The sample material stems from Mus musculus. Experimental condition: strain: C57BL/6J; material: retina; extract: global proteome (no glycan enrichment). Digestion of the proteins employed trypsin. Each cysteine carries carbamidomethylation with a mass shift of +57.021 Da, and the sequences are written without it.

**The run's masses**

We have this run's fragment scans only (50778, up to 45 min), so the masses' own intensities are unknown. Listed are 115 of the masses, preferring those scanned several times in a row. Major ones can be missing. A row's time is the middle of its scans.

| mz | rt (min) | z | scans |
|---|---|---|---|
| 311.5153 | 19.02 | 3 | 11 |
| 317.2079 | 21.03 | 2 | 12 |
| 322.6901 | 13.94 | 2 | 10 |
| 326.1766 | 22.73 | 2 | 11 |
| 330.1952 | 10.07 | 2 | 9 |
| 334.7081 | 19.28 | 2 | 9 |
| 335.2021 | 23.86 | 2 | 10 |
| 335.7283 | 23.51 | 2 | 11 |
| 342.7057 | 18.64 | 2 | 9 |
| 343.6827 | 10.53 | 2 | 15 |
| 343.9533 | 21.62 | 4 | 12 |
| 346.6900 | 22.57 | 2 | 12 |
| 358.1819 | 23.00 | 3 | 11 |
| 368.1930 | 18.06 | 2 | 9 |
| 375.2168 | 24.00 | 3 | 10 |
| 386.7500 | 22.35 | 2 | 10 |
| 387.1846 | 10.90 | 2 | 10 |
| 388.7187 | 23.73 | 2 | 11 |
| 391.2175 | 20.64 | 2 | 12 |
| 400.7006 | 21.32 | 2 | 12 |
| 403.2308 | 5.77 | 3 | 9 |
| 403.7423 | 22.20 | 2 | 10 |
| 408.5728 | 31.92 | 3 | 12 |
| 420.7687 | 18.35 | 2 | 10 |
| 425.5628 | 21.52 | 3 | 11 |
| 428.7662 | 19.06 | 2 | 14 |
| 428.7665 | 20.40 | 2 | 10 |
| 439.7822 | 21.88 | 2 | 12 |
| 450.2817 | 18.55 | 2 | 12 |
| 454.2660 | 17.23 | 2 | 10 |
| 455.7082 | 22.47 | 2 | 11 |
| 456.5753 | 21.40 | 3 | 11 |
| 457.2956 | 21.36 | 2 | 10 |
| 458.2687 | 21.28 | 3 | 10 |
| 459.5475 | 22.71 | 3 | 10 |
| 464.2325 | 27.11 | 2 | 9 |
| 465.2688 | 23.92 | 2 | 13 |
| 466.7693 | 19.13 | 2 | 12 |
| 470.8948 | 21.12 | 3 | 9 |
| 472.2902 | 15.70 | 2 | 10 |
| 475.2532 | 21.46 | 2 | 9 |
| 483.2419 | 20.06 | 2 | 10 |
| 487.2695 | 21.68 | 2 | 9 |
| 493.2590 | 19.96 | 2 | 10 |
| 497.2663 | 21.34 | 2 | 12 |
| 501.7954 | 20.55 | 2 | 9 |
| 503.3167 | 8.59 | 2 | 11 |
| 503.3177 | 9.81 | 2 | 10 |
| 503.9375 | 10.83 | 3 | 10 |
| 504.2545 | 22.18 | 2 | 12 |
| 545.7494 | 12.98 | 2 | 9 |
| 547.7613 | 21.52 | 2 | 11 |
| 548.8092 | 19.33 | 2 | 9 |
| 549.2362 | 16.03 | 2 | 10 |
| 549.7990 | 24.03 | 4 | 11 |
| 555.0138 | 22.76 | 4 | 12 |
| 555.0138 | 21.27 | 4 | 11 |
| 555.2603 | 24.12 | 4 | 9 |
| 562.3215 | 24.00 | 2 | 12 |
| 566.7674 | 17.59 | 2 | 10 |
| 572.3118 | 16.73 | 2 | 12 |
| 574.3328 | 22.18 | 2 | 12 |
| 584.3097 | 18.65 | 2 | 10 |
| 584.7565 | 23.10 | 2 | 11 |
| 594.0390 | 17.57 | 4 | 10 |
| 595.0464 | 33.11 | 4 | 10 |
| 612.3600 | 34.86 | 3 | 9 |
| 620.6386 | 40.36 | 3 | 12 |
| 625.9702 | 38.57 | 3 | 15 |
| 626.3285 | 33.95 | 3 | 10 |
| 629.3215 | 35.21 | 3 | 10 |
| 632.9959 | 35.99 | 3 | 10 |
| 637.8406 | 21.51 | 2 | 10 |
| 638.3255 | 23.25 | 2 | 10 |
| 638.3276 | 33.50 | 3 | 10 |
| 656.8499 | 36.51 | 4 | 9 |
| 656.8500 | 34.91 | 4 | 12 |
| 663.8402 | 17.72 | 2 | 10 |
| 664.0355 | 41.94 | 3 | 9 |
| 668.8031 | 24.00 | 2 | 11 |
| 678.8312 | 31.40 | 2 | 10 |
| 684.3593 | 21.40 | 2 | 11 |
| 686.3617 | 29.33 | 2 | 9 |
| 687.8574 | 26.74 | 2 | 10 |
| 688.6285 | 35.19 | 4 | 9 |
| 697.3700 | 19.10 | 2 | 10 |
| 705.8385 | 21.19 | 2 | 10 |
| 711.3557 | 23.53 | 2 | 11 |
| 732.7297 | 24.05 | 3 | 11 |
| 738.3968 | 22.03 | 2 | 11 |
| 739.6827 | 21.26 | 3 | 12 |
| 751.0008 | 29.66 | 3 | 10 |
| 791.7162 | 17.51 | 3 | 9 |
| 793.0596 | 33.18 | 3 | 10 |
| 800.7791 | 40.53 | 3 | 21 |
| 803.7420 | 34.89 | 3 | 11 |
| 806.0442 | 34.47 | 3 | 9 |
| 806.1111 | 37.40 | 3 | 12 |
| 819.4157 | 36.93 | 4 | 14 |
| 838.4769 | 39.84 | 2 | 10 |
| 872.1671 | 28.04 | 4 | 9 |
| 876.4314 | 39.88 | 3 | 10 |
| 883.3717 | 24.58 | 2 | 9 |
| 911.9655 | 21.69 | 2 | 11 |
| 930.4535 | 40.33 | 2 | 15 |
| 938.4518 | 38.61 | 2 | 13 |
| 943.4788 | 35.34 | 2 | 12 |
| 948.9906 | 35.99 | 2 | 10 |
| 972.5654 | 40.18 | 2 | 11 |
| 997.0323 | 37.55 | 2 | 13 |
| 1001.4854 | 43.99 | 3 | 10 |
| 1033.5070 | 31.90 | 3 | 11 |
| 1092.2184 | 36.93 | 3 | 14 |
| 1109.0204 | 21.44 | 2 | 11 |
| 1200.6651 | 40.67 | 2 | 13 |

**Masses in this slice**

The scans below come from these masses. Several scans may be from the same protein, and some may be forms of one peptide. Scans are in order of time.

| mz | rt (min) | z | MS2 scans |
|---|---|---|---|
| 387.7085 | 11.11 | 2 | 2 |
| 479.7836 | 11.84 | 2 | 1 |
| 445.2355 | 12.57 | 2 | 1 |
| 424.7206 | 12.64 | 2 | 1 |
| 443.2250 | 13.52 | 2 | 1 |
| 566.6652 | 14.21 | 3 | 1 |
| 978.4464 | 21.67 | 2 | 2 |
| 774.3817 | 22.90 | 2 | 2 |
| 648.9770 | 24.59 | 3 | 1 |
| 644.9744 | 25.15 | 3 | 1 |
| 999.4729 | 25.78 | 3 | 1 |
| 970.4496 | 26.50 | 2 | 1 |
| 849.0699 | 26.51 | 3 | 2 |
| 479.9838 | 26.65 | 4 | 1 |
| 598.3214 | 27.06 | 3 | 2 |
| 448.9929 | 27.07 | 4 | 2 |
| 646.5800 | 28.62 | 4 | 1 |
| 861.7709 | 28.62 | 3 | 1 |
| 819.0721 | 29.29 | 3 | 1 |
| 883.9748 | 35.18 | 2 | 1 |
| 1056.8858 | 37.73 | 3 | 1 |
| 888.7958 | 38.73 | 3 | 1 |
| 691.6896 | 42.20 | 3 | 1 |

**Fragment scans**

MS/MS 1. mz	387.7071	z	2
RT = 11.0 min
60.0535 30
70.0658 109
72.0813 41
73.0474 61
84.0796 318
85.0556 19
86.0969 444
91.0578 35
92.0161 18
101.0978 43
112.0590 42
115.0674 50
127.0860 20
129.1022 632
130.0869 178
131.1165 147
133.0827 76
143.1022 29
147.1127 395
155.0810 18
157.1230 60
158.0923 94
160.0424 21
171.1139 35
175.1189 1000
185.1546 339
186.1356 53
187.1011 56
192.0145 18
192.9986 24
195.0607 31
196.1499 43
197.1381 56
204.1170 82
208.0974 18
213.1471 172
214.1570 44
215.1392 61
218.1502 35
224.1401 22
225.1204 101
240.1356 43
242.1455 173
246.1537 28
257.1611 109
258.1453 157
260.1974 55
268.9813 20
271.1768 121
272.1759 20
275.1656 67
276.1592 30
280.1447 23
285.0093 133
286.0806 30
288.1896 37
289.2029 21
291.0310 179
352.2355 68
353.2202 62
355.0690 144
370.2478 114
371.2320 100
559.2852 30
Call: unknown

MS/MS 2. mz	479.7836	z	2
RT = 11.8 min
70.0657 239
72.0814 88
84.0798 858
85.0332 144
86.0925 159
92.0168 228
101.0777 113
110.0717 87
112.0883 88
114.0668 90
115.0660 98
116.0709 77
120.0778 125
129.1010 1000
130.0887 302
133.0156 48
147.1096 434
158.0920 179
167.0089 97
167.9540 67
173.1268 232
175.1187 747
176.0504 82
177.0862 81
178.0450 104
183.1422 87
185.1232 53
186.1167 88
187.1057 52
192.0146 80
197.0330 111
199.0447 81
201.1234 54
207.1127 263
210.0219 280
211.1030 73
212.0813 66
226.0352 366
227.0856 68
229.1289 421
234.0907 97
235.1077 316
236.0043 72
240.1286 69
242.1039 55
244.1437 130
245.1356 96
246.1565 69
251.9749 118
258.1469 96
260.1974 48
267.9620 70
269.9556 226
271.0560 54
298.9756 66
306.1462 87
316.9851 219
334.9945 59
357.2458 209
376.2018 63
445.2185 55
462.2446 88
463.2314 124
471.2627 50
Call: KEDKTPLK
Assignment confidence: very likely, 90%
Could also be: -
Annotation: 260.1974 = y2, 357.2458 = y3, 258.1469 = b2, 129.1010 = y1-H2O, 130.0887 = y1-NH3, 471.2627 = precursor-NH3++, 70.0657 = immonium P, 84.0798 = immonium K-NH3

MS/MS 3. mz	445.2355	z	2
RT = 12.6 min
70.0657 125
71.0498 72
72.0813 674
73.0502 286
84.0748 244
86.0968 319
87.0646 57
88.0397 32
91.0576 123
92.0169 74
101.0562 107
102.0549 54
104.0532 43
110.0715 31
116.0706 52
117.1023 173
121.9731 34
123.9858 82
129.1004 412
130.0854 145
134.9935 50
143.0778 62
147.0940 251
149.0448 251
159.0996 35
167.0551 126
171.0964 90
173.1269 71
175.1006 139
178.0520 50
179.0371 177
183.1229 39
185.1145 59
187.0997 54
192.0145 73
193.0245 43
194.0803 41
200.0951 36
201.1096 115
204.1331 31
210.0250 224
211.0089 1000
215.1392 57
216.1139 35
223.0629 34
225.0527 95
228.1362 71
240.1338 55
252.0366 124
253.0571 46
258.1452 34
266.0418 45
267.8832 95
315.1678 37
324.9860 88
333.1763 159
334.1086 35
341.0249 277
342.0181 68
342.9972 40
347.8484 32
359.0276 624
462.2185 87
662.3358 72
Call: VQSLEGEK
Assignment confidence: very likely, 95%
Could also be: -
Annotation: 333.1763 = y3, 462.2185 = y4, 662.3358 = y6, 228.1362 = b2, 315.1678 = b3, 130.0854 = y1-NH3, 258.1452 = y2-H2O, 72.0813 = immonium V, 86.0968 = immonium L/I, 102.0549 = immonium E

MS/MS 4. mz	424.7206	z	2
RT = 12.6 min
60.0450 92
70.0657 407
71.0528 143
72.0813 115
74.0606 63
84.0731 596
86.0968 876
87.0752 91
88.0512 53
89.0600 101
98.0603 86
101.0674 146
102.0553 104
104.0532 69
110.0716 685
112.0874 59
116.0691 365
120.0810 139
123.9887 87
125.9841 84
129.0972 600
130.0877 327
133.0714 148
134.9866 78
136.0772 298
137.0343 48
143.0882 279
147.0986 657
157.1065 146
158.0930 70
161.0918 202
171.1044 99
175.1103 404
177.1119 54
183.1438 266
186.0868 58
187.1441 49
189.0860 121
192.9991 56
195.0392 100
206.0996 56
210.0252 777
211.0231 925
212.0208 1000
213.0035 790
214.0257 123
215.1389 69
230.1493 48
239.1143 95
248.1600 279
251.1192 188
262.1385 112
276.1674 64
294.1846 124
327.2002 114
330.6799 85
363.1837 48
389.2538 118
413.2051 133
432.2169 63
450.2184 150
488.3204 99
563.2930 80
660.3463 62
Call: STPLSDTK
Assignment confidence: near certain, 99%
Could also be: -
Annotation: 248.1600 = y2, 363.1837 = y3, 450.2184 = y4, 563.2930 = y5, 660.3463 = y6, 330.6799 = y6++, 189.0860 = b2, 130.0877 = y1-NH3, 230.1493 = y2-H2O, 432.2169 = y4-H2O, 60.0450 = a1, 161.0918 = a2, 70.0657 = immonium P, 74.0606 = immonium T, 86.0968 = immonium L/I

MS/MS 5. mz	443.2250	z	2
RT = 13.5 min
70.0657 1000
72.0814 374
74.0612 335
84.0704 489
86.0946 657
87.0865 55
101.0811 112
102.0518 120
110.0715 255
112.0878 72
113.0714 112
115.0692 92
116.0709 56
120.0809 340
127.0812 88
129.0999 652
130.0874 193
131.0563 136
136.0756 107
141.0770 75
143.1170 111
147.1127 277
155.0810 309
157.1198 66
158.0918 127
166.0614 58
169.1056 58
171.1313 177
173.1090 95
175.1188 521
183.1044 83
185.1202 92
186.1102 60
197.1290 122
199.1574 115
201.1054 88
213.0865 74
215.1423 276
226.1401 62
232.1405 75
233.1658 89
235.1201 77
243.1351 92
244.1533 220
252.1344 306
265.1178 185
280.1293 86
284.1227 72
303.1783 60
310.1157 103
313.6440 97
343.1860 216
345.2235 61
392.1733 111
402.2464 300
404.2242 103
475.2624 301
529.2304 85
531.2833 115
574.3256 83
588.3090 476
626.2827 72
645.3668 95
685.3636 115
Call: [+42.0106]-GTPGEGLGR
Assignment confidence: near certain, 99%
Could also be: -
Annotation: 175.1188 = y1, 232.1405 = y2, 345.2235 = y3, 402.2464 = y4, 531.2833 = y5, 588.3090 = y6, 685.3636 = y7, 343.1860 = y7++, 158.0918 = y1-NH3, 280.1293 = b3-H2O, 284.1227 = int. PGE, 70.0657 = immonium P, 74.0612 = immonium T, 86.0946 = immonium L/I, 112.0878 = immonium R-NH3

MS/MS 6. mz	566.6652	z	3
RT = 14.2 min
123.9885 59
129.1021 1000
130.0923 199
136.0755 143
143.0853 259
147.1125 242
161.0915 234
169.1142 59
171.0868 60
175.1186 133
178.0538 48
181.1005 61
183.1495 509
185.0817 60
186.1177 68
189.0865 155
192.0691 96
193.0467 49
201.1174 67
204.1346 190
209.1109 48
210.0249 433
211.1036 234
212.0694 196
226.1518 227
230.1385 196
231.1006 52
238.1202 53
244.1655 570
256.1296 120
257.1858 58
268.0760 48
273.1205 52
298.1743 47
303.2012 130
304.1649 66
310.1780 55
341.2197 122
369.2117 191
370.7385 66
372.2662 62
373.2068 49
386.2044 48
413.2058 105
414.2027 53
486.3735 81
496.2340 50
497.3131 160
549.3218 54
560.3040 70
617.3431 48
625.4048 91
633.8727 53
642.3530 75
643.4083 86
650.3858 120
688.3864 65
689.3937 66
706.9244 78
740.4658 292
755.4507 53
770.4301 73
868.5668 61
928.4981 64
Call: STPLSDTKKPSALKPK
Assignment confidence: near certain, 99%
Could also be: -
Annotation: 147.1125 = y1, 244.1655 = y2, 372.2662 = y3, 643.4083 = y6, 740.4658 = y7, 370.7385 = y7++, 868.5668 = y8, 650.3858 = y12++, 706.9244 = y13++, 755.4507 = y14++, 189.0865 = b2, 129.1021 = y1-H2O, 625.4048 = y6-H2O, 161.0915 = a2, 238.1202 = int. PSA-H2O, 256.1296 = int. PSA, 298.1743 = int. PLS, 369.2117 = int. PSAL, 413.2058 = int. PLSD

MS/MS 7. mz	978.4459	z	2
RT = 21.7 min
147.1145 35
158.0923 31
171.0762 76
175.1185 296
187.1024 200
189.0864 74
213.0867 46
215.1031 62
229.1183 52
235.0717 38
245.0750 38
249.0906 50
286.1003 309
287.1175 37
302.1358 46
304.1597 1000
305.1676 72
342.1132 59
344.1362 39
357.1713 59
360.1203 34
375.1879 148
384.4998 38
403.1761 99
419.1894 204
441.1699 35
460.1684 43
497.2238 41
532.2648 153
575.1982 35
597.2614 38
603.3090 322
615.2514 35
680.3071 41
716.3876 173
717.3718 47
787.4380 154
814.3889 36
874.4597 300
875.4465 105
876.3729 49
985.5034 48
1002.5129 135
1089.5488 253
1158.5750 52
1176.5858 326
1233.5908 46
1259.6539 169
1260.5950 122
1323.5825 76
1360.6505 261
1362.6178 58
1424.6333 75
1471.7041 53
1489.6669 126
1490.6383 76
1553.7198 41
Call: TSDVETM[+15.9949]SSQSALALDER
Assignment confidence: near certain, 99%
Could also be: -
Annotation: 175.1185 = y1, 304.1597 = y2, 419.1894 = y3, 532.2648 = y4, 603.3090 = y5, 716.3876 = y6, 787.4380 = y7, 874.4597 = y8, 1002.5129 = y9, 1089.5488 = y10, 1176.5858 = y11, 1553.7198 = y14, 189.0864 = b2, 403.1761 = b4, 1424.6333 = b14, 158.0923 = y1-NH3, 985.5034 = y9-NH3, 1158.5750 = y11-H2O, 171.0762 = b2-H2O, 286.1003 = b3-H2O, 615.2514 = b6-H2O, 375.1879 = a4, 215.1031 = int. DV, 229.1183 = int. VE, 235.0717 = int. M[+15.9949]S, 245.0750 = int. DE, 249.0906 = int. TM[+15.9949], 302.1358 = int. SDV

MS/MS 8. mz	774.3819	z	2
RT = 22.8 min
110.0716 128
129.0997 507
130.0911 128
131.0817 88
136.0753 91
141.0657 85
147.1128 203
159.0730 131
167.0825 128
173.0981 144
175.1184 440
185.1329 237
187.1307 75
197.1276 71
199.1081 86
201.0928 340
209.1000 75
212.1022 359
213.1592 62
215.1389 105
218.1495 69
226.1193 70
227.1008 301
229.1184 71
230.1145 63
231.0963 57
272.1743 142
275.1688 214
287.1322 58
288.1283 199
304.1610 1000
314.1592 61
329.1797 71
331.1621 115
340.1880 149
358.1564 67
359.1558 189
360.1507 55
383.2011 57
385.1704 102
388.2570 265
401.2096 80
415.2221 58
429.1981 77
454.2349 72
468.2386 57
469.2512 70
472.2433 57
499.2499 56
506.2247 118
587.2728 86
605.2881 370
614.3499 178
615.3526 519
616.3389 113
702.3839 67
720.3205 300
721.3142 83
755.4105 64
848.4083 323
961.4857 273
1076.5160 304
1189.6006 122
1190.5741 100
Call: ASAELDIKDVSDER
Assignment confidence: near certain, 99%
Could also be: -
Annotation: 175.1184 = y1, 304.1610 = y2, 506.2247 = y4, 605.2881 = y5, 720.3205 = y6, 848.4083 = y7, 961.4857 = y8, 1076.5160 = y9, 1189.6006 = y10, 230.1145 = b3, 359.1558 = b4, 472.2433 = b5, 587.2728 = b6, 287.1322 = y2-NH3, 141.0657 = b2-H2O, 212.1022 = b3-H2O, 454.2349 = b5-H2O, 131.0817 = a2, 331.1621 = a4, 229.1184 = int. LD, 429.1981 = int. AELD

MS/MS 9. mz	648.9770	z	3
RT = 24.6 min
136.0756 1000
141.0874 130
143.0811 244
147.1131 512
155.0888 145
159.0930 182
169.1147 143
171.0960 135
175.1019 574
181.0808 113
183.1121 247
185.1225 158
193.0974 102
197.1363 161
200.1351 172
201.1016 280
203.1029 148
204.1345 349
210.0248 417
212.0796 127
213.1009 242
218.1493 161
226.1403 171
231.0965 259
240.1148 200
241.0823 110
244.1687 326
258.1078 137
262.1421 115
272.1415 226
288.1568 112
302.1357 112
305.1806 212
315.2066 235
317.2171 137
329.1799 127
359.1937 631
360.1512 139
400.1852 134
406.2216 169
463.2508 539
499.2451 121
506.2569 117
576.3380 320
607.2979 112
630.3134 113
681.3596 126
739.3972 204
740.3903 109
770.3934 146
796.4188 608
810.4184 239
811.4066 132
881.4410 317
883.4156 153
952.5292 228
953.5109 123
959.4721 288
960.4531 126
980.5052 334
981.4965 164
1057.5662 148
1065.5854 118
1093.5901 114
Call: AAEAGVTEEQYGYLGTSAK
Assignment confidence: near certain, 99%
Could also be: -
Annotation: 147.1131 = y1, 218.1493 = y2, 305.1806 = y3, 406.2216 = y4, 463.2508 = y5, 576.3380 = y6, 739.3972 = y7, 796.4188 = y8, 959.4721 = y9, 143.0811 = b2, 400.1852 = b5, 499.2451 = b6, 288.1568 = y3-NH3, 258.1078 = int. EAG, 329.1799 = int. AGVT, 359.1937 = int. LGTS, 136.0756 = immonium Y

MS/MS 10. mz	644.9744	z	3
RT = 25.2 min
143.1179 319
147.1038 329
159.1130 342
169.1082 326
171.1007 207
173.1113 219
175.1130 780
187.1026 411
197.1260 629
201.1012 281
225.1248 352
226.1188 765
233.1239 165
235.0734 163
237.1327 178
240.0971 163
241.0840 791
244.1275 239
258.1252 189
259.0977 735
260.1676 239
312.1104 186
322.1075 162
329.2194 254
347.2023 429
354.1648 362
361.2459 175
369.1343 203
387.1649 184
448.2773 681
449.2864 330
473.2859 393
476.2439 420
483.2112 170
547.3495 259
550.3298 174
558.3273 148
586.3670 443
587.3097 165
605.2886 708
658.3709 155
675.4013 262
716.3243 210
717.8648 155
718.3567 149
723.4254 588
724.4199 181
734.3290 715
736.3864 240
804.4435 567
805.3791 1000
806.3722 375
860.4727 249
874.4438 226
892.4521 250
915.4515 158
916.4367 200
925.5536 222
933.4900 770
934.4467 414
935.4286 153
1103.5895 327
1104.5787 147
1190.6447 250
Call: SSM[+15.9949]LFDTM[+15.9949]QHHLALNR
Assignment confidence: very likely, 90%
Could also be: -
Annotation: 473.2859 = y4, 586.3670 = y5, 723.4254 = y6, 860.4727 = y7, 322.1075 = b3
Likely interfering peptide: VSGLEEQVSTLK [z=2] - 244.1275 = b3, 361.2459 = y3, 448.2773 = y4, 675.4013 = y6, 804.4435 = y7, 933.4900 = y8, 1103.5895 = y10

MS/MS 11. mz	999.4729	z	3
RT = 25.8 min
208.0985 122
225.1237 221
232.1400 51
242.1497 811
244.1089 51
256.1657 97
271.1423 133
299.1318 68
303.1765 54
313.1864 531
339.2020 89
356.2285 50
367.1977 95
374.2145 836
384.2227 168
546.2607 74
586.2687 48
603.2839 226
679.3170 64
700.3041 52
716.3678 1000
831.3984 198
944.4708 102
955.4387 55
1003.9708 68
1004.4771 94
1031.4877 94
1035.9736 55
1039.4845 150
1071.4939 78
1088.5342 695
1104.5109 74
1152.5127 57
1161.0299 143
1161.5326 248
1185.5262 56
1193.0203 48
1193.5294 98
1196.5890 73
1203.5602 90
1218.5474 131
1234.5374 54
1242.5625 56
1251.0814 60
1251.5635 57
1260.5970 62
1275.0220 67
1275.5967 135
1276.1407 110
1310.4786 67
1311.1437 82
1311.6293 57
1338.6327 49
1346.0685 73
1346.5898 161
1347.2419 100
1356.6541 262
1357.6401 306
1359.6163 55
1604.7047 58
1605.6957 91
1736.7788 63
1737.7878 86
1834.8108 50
Call: LQAALDNEAGGRPAM[+15.9949]EPGNGSLDLGGDAAGR
Assignment confidence: near certain, 99%
Could also be: -
Annotation: 232.1400 = y2, 303.1765 = y3, 374.2145 = y4, 546.2607 = y6, 603.2839 = y7, 716.3678 = y8, 831.3984 = y9, 944.4708 = y10, 1088.5342 = y12, 1356.6541 = y15, 1035.9736 = y22++, 1071.4939 = y23++, 242.1497 = b2, 313.1864 = b3, 384.2227 = b4, 1196.5890 = b12, 1242.5625 = y14-NH3, 1338.6327 = y15-H2O, 225.1237 = b2-NH3, 367.1977 = b4-NH3, 356.2285 = a4, 256.1657 = int. AAL

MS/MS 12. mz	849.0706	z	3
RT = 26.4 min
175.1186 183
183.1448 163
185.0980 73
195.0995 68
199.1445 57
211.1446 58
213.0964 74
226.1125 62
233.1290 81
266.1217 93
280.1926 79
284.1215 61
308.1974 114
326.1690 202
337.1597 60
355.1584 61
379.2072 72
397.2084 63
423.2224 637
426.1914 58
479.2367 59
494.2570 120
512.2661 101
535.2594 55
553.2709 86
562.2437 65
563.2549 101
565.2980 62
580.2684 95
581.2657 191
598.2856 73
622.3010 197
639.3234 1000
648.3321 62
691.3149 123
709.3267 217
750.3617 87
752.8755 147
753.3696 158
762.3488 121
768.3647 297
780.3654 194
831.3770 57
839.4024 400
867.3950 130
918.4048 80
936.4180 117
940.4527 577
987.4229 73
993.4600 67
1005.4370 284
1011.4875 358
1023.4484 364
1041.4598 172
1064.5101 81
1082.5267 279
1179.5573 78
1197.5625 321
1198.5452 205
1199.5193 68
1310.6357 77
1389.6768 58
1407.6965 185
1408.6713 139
Call: ETAAAHQASSSPPIDAATAEPYGFR
Assignment confidence: near certain, 99%
Could also be: -
Annotation: 175.1186 = y1, 379.2072 = y3, 639.3234 = y5, 768.3647 = y6, 839.4024 = y7, 940.4527 = y8, 1011.4875 = y9, 1082.5267 = y10, 1197.5625 = y11, 1310.6357 = y12, 1407.6965 = y13, 752.8755 = y14++, 581.2657 = b6, 709.3267 = b7, 780.3654 = b8, 867.3950 = b9, 1041.4598 = b11, 622.3010 = y5-NH3, 750.3617 = y6-H2O, 1064.5101 = y10-H2O, 1389.6768 = y13-H2O, 284.1215 = b3-H2O, 355.1584 = b4-H2O, 563.2549 = b6-H2O, 691.3149 = b7-H2O, 762.3488 = b8-H2O, 936.4180 = b10-H2O, 1023.4484 = b11-H2O, 553.2709 = a6, 211.1446 = int. PI, 308.1974 = int. PPI, 326.1690 = int. PID, 337.1597 = int. AHQ, 397.2084 = int. PIDA, 423.2224 = int. PPID, 494.2570 = int. PPIDA, 565.2980 = int. PPIDAA

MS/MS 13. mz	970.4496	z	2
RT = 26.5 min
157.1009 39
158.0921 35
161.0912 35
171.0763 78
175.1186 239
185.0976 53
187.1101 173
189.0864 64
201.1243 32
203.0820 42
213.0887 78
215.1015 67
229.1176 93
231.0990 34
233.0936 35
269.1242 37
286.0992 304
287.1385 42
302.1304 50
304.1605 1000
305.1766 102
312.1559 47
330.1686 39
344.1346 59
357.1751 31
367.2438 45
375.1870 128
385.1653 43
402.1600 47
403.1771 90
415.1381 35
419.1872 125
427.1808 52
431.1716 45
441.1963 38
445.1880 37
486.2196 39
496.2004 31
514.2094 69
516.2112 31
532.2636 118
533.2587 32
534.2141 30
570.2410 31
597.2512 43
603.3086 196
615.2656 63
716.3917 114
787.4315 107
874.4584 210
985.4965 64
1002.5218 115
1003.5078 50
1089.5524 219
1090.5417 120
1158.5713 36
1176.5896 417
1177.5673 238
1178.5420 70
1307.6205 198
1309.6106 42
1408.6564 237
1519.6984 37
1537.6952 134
Against scan 7, this peptide measures about 15.99 Da lighter. Recurring here: scan 7's y4, y5, y6, y7, y8, y9, y10 and y11. Shifted by that mass: scan 7's y14 to 1537.6952.
Call: TSDVETMSSQSALALDER
Assignment confidence: near certain, 99%
Could also be: -
Annotation: 175.1186 = y1, 304.1605 = y2, 419.1872 = y3, 532.2636 = y4, 603.3086 = y5, 716.3917 = y6, 787.4315 = y7, 874.4584 = y8, 1002.5218 = y9, 1089.5524 = y10, 1176.5896 = y11, 1307.6205 = y12, 1408.6564 = y13, 1537.6952 = y14, 189.0864 = b2, 403.1771 = b4, 158.0921 = y1-NH3, 287.1385 = y2-NH3, 402.1600 = y3-NH3, 985.4965 = y9-NH3, 1158.5713 = y11-H2O, 1519.6984 = y14-H2O, 171.0763 = b2-H2O, 286.0992 = b3-H2O, 385.1653 = b4-H2O, 514.2094 = b5-H2O, 615.2656 = b6-H2O, 161.0912 = a2, 375.1870 = a4, 201.1243 = int. VE-CO, 215.1015 = int. DV, 229.1176 = int. VE, 231.0990 = int. ET, 233.0936 = int. TM, 445.1880 = int. DVET

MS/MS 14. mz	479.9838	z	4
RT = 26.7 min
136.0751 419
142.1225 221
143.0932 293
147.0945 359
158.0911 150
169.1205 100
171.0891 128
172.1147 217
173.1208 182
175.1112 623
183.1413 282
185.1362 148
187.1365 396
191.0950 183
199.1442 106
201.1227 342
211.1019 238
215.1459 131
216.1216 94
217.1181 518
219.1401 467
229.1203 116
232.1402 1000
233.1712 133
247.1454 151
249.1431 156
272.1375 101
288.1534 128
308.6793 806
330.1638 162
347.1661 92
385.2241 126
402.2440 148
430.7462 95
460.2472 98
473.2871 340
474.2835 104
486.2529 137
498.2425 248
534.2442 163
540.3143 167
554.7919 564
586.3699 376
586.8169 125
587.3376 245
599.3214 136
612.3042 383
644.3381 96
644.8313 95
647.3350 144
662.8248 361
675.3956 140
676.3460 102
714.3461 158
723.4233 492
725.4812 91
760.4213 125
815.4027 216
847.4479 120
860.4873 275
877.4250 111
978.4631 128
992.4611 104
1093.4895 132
Against scan 10, the neutral mass is about 16.00 Da lighter. Shared peaks include scan 10's y4, y5, y6 and y7.
Call: SSMLFDTM[+15.9949]QHHLALNR
Assignment confidence: toss-up, 55%
Could also be: SSM[+15.9949]LFDTMQHHLALNR (long shot, 35%)
Too few site-determining ions to place the modification firmly.
Annotation under the best match: 402.2440 = y3, 473.2871 = y4, 586.3699 = y5, 723.4233 = y6, 860.4873 = y7, 430.7462 = y7++, 158.0911 = y1-NH3, 272.1375 = y2-NH3, 385.2241 = y3-NH3, 486.2529 = y8-NH3++

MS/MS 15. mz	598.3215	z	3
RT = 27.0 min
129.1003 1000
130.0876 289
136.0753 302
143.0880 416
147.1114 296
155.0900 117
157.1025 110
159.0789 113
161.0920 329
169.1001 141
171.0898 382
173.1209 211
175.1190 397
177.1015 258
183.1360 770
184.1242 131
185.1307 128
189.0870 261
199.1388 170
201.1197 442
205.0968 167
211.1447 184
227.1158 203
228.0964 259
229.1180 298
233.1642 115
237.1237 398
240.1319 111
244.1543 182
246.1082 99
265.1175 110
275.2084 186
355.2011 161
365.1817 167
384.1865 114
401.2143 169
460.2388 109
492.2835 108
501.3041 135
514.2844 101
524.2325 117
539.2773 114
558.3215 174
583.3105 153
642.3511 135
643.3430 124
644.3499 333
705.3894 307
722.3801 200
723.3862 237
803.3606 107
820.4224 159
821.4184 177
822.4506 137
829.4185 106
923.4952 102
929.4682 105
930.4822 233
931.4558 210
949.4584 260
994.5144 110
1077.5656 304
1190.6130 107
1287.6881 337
Call: STGFIPIKEDFGPEKK
Assignment confidence: near certain, 99%
Could also be: -
Annotation: 147.1114 = y1, 275.2084 = y2, 501.3041 = y4, 558.3215 = y5, 705.3894 = y6, 820.4224 = y7, 949.4584 = y8, 1077.5656 = y9, 539.2773 = y9++, 1287.6881 = y11, 644.3499 = y11++, 189.0870 = b2, 246.1082 = b3, 129.1003 = y1-H2O, 130.0876 = y1-NH3, 931.4558 = y8-H2O, 228.0964 = b3-H2O, 161.0920 = a2, 583.3105 = int. PIKED

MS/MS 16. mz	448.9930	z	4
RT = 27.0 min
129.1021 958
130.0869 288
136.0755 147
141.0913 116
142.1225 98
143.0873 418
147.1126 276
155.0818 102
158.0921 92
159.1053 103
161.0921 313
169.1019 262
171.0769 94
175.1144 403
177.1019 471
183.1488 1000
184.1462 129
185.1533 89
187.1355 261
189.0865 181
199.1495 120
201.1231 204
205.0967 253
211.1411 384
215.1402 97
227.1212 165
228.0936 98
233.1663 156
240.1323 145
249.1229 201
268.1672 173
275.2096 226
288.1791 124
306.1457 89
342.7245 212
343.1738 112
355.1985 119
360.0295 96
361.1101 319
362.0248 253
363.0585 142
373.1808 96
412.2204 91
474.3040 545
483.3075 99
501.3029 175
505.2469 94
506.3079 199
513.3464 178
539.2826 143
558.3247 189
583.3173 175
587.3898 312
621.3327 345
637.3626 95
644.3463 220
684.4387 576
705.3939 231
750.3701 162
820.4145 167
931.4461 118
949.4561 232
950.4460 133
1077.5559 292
Same neutral mass as scan 15, at another charge and at about the same time. Shared peaks include scan 15's y4, y5, y6, y7, y8, y9, y9++ and y11++.
Call: STGFIPIKEDFGPEKK
Assignment confidence: near certain, 99%
Could also be: -
Annotation: 147.1126 = y1, 275.2096 = y2, 501.3029 = y4, 558.3247 = y5, 705.3939 = y6, 820.4145 = y7, 949.4561 = y8, 1077.5559 = y9, 539.2826 = y9++, 644.3463 = y11++, 189.0865 = b2, 129.1021 = y1-H2O, 130.0869 = y1-NH3, 931.4461 = y8-H2O, 171.0769 = b2-H2O, 228.0936 = b3-H2O, 161.0921 = a2, 306.1457 = int. TGF, 355.1985 = int. PEK, 412.2204 = int. GPEK

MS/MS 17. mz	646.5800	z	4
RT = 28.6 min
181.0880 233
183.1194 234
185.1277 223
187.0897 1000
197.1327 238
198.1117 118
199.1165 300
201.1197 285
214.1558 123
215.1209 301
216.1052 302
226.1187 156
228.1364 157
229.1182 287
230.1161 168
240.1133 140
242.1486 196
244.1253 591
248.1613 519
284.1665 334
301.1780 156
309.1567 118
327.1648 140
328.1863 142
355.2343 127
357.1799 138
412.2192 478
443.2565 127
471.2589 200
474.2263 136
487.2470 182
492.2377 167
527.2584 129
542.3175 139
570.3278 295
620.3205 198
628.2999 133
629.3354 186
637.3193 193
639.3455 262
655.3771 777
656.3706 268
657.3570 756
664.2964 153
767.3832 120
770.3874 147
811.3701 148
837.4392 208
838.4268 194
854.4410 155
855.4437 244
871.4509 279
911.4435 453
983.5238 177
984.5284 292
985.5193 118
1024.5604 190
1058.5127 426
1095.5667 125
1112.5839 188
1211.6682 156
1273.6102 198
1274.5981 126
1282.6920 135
Call: KLGGDVSPTQIDVSQFGSFKEDTK
Assignment confidence: near certain, 99%
Could also be: -
Annotation: 248.1613 = y2, 492.2377 = y4, 620.3205 = y5, 767.3832 = y6, 854.4410 = y7, 911.4435 = y8, 1058.5127 = y9, 1273.6102 = y11, 637.3193 = y11++, 471.2589 = b5, 570.3278 = b6, 657.3570 = b7, 855.4437 = b9, 983.5238 = b10, 474.2263 = y4-H2O, 628.2999 = y11-H2O++, 639.3455 = b7-H2O, 837.4392 = b9-H2O, 838.4268 = b9-NH3, 228.1364 = int. LGG, 309.1567 = int. PTQ-H2O, 327.1648 = int. PTQ, 328.1863 = int. IDV, 357.1799 = int. QID

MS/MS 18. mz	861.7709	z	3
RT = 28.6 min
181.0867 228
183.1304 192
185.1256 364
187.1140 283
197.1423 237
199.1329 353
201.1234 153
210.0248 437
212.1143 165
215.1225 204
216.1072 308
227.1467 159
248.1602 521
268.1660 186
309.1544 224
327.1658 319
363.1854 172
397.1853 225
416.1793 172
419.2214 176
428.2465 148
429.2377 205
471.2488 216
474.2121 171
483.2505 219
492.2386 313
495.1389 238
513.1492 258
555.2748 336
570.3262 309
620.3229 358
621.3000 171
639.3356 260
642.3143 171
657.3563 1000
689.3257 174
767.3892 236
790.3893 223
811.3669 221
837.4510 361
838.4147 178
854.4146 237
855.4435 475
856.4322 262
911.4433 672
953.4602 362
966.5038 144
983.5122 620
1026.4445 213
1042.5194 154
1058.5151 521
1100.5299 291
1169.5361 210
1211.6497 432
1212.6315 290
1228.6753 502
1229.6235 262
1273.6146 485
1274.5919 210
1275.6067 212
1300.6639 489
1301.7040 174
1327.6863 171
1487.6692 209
Same neutral mass as scan 17, at another charge and at about the same time. The peaks in common include scan 17's b10, y2, y4, y5, y6, y8, y9 and y11.
Call: KLGGDVSPTQIDVSQFGSFKEDTK
Assignment confidence: near certain, 99%
Could also be: -
Annotation: 248.1602 = y2, 363.1854 = y3, 492.2386 = y4, 620.3229 = y5, 767.3892 = y6, 854.4146 = y7, 911.4433 = y8, 1058.5151 = y9, 1273.6146 = y11, 471.2488 = b5, 570.3262 = b6, 657.3563 = b7, 855.4435 = b9, 983.5122 = b10, 474.2121 = y4-H2O, 1169.5361 = y10-NH3, 639.3356 = b7-H2O, 837.4510 = b9-H2O, 838.4147 = b9-NH3, 419.2214 = b9-H2O++, 966.5038 = b10-NH3, 483.2505 = b10-H2O++, 856.4322 = b17-H2O++, 309.1544 = int. PTQ-H2O, 327.1658 = int. PTQ, 555.2748 = int. PTQID

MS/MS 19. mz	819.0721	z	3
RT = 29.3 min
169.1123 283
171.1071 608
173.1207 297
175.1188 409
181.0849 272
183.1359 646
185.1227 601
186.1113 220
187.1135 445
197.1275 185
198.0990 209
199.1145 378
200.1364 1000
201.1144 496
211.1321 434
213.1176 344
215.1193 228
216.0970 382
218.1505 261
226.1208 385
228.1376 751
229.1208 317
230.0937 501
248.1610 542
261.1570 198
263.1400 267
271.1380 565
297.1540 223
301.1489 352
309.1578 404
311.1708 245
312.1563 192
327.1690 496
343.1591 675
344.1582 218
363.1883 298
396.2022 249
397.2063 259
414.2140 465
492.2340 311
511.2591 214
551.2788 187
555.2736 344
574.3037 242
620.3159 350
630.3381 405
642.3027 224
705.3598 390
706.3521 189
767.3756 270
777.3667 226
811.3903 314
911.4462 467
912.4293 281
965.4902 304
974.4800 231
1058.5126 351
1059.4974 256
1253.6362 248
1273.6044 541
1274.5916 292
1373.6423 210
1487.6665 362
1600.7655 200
Against scan 18, this peptide measures about 128.10 Da lighter. Shared peaks include that scan's y2, y3, y4, y5, y8, y9 and y11. Moved by the same mass: that scan's b5 to 343.1591 (b4 here).
Call: LGGDVSPTQIDVSQFGSFKEDTK
Assignment confidence: very likely, 90%
Could also be: -
Annotation: 248.1610 = y2, 363.1883 = y3, 492.2340 = y4, 620.3159 = y5, 911.4462 = y8, 1058.5126 = y9, 1273.6044 = y11, 1600.7655 = y14, 228.1376 = b3, 343.1591 = b4, 511.2591 = b6-H2O, 200.1364 = a3, 555.2736 = int. PTQID

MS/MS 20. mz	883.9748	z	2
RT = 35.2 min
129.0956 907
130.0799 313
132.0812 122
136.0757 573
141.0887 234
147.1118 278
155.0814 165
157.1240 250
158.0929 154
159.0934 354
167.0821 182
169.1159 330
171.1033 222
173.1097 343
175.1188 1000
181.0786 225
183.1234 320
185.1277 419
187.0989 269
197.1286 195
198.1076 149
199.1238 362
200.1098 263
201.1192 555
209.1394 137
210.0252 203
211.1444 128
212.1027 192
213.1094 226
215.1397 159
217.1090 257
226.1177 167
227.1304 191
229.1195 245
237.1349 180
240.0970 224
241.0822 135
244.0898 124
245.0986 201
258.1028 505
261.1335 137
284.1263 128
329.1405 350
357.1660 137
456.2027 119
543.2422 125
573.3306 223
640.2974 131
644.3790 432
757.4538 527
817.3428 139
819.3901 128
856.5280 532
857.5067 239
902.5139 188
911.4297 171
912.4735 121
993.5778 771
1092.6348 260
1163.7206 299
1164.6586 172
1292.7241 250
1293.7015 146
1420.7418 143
Call: SSTAQEAVHVIAGLLDR
Assignment confidence: near certain, 99%
Could also be: -
Annotation: 175.1188 = y1, 573.3306 = y5, 644.3790 = y6, 757.4538 = y7, 856.5280 = y8, 993.5778 = y9, 1092.6348 = y10, 1292.7241 = y12, 911.4297 = b9, 158.0929 = y1-NH3, 329.1405 = b4-H2O

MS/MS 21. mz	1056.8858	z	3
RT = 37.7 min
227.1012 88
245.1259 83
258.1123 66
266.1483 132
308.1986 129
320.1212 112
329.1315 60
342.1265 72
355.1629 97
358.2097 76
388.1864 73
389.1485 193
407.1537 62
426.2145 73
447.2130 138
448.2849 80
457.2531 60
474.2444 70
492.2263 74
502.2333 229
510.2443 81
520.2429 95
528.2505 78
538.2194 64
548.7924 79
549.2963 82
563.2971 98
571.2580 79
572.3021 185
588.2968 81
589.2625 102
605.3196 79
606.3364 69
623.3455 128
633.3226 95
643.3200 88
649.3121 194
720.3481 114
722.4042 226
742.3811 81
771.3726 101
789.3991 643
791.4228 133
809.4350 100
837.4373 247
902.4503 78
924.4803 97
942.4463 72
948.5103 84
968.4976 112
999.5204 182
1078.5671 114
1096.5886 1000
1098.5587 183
Call: DGFSLISPPAPFLVDAVTSSAPPLPEDSTLK
Assignment confidence: very likely, 90%
Could also be: -
Annotation: 448.2849 = y4, 563.2971 = y5, 789.3991 = y7, 999.5204 = y9, 1096.5886 = y10, 548.7924 = y10++, 320.1212 = b3, 407.1537 = b4, 520.2429 = b5, 633.3226 = b6, 720.3481 = b7, 771.3726 = y7-H2O, 1078.5671 = y10-H2O, 389.1485 = b4-H2O, 502.2333 = b5-H2O, 227.1012 = int. PE, 245.1259 = int. PF, 266.1483 = int. PPA, 342.1265 = int. PED, 358.2097 = int. PFL, 572.3021 = int. PFLVD, 649.3121 = int. PPLPED, 549.2963 = y10++ isotope

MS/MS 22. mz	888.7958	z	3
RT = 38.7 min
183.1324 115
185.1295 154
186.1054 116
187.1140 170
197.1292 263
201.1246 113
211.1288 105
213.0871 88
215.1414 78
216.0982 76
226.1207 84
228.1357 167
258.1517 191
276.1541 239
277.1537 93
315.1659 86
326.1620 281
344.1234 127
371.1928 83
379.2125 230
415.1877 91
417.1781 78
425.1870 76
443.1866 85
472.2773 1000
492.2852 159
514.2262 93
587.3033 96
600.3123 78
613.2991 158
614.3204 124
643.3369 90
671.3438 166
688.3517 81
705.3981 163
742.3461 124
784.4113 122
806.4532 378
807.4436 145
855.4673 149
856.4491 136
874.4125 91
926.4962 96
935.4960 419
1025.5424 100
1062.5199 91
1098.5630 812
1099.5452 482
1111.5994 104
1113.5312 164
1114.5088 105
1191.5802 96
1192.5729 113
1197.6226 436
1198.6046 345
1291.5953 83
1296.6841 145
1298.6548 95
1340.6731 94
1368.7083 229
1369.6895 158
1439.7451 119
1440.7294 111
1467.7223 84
Call: GGGGDVGSLRQELAAVVYETNVLGFR
Assignment confidence: very likely, 90%
Could also be: -
Annotation: 379.2125 = y3, 492.2852 = y4, 705.3981 = y6, 806.4532 = y7, 935.4960 = y8, 1098.5630 = y9, 1197.6226 = y10, 1296.6841 = y11, 1111.5994 = y20++, 344.1234 = b5, 443.1866 = b6, 1113.5312 = b12, 1368.7083 = b15, 856.4491 = b18-H2O++, 315.1659 = int. TNV, 371.1928 = int. QEL

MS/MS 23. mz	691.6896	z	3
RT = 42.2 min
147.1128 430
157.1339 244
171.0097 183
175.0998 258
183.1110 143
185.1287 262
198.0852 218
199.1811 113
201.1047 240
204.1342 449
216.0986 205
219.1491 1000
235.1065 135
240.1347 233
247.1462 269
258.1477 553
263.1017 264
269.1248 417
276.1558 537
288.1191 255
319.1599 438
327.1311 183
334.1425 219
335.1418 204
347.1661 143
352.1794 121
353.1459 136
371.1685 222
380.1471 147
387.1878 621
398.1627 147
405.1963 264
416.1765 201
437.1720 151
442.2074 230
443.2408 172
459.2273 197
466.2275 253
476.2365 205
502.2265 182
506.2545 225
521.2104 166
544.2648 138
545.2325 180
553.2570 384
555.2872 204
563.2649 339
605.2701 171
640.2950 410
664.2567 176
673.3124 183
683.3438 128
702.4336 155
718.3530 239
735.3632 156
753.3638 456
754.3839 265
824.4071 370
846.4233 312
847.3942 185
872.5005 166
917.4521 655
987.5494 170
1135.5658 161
Call: YPLCALQAFAIALSSFDGK selected as M+1
Assignment confidence: near certain, 99%
Could also be: -
Annotation: 147.1128 = y1, 204.1342 = y2, 319.1599 = y3, 466.2275 = y4, 553.2570 = y5, 640.2950 = y6, 753.3638 = y7, 824.4071 = y8, 605.2701 = b5, 718.3530 = b6, 846.4233 = b7, 917.4521 = b8, 1135.5658 = b10, 735.3632 = y7-H2O, 442.2074 = int. PLCA

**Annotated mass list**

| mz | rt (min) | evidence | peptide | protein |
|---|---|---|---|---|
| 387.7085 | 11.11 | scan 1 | unknown | - |
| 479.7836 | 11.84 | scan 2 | KEDKTPLK | Map1b |
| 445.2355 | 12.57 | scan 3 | VQSLEGEK | Map1b |
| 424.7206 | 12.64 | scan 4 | STPLSDTK | Map1b |
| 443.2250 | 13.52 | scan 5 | [+42.0106]-GTPGEGLGR | Ddah2 |
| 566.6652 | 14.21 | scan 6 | STPLSDTKKPSALKPK | Map1b |
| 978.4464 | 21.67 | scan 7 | TSDVETM[+15.9949]SSQSALALDER | Map1b |
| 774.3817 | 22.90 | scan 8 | ASAELDIKDVSDER | Map1b |
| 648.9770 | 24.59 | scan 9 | AAEAGVTEEQYGYLGTSAK | Map1b |
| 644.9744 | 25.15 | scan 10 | SSM[+15.9949]LFDTM[+15.9949]QHHLALNR | Map1b |
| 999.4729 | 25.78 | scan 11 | LQAALDNEAGGRPAM[+15.9949]EPGNGSLDLGGDAAGR | Hnrnpu |
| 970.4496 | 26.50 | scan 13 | TSDVETMSSQSALALDER | Map1b |
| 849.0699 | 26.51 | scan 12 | ETAAAHQASSSPPIDAATAEPYGFR | Map1b |
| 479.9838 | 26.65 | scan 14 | SSMLFDTM[+15.9949]QHHLALNR (site uncertain) | Map1b |
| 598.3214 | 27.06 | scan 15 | STGFIPIKEDFGPEKK | Map1b |
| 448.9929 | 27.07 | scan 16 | STGFIPIKEDFGPEKK | Map1b |
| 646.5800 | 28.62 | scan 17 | KLGGDVSPTQIDVSQFGSFKEDTK | Map1b |
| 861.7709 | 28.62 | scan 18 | KLGGDVSPTQIDVSQFGSFKEDTK | Map1b |
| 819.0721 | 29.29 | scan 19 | LGGDVSPTQIDVSQFGSFKEDTK | Map1b |
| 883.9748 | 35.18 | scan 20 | SSTAQEAVHVIAGLLDR | Scrn2 |
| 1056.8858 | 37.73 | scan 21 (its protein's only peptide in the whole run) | DGFSLISPPAPFLVDAVTSSAPPLPEDSTLK | Epb41l5 (rests on one peptide) |
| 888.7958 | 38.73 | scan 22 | GGGGDVGSLRQELAAVVYETNVLGFR | Tulp1 |
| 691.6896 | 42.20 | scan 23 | YPLCALQAFAIALSSFDGK selected as M+1 | Tulp1 |

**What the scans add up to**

- Scans 2, 3, 4, 6, 7, 8, 9, 10, 12, 13, 14, 15, 16, 17, 18 and 19: 12 peptides of Microtubule-associated protein 1B (Map1b, P14873). These scans cover residues 661-668, 740-755, 1049-1067, 1232-1245, 1457-1514, 1766-1773 and 1805-1845 of its 2464 residues.
- Scans 22 and 23: 2 peptides of Tubby-related protein 1 (Tulp1, Q9Z273). These scans cover residues 392-417 and 521-539 of its 543 residues.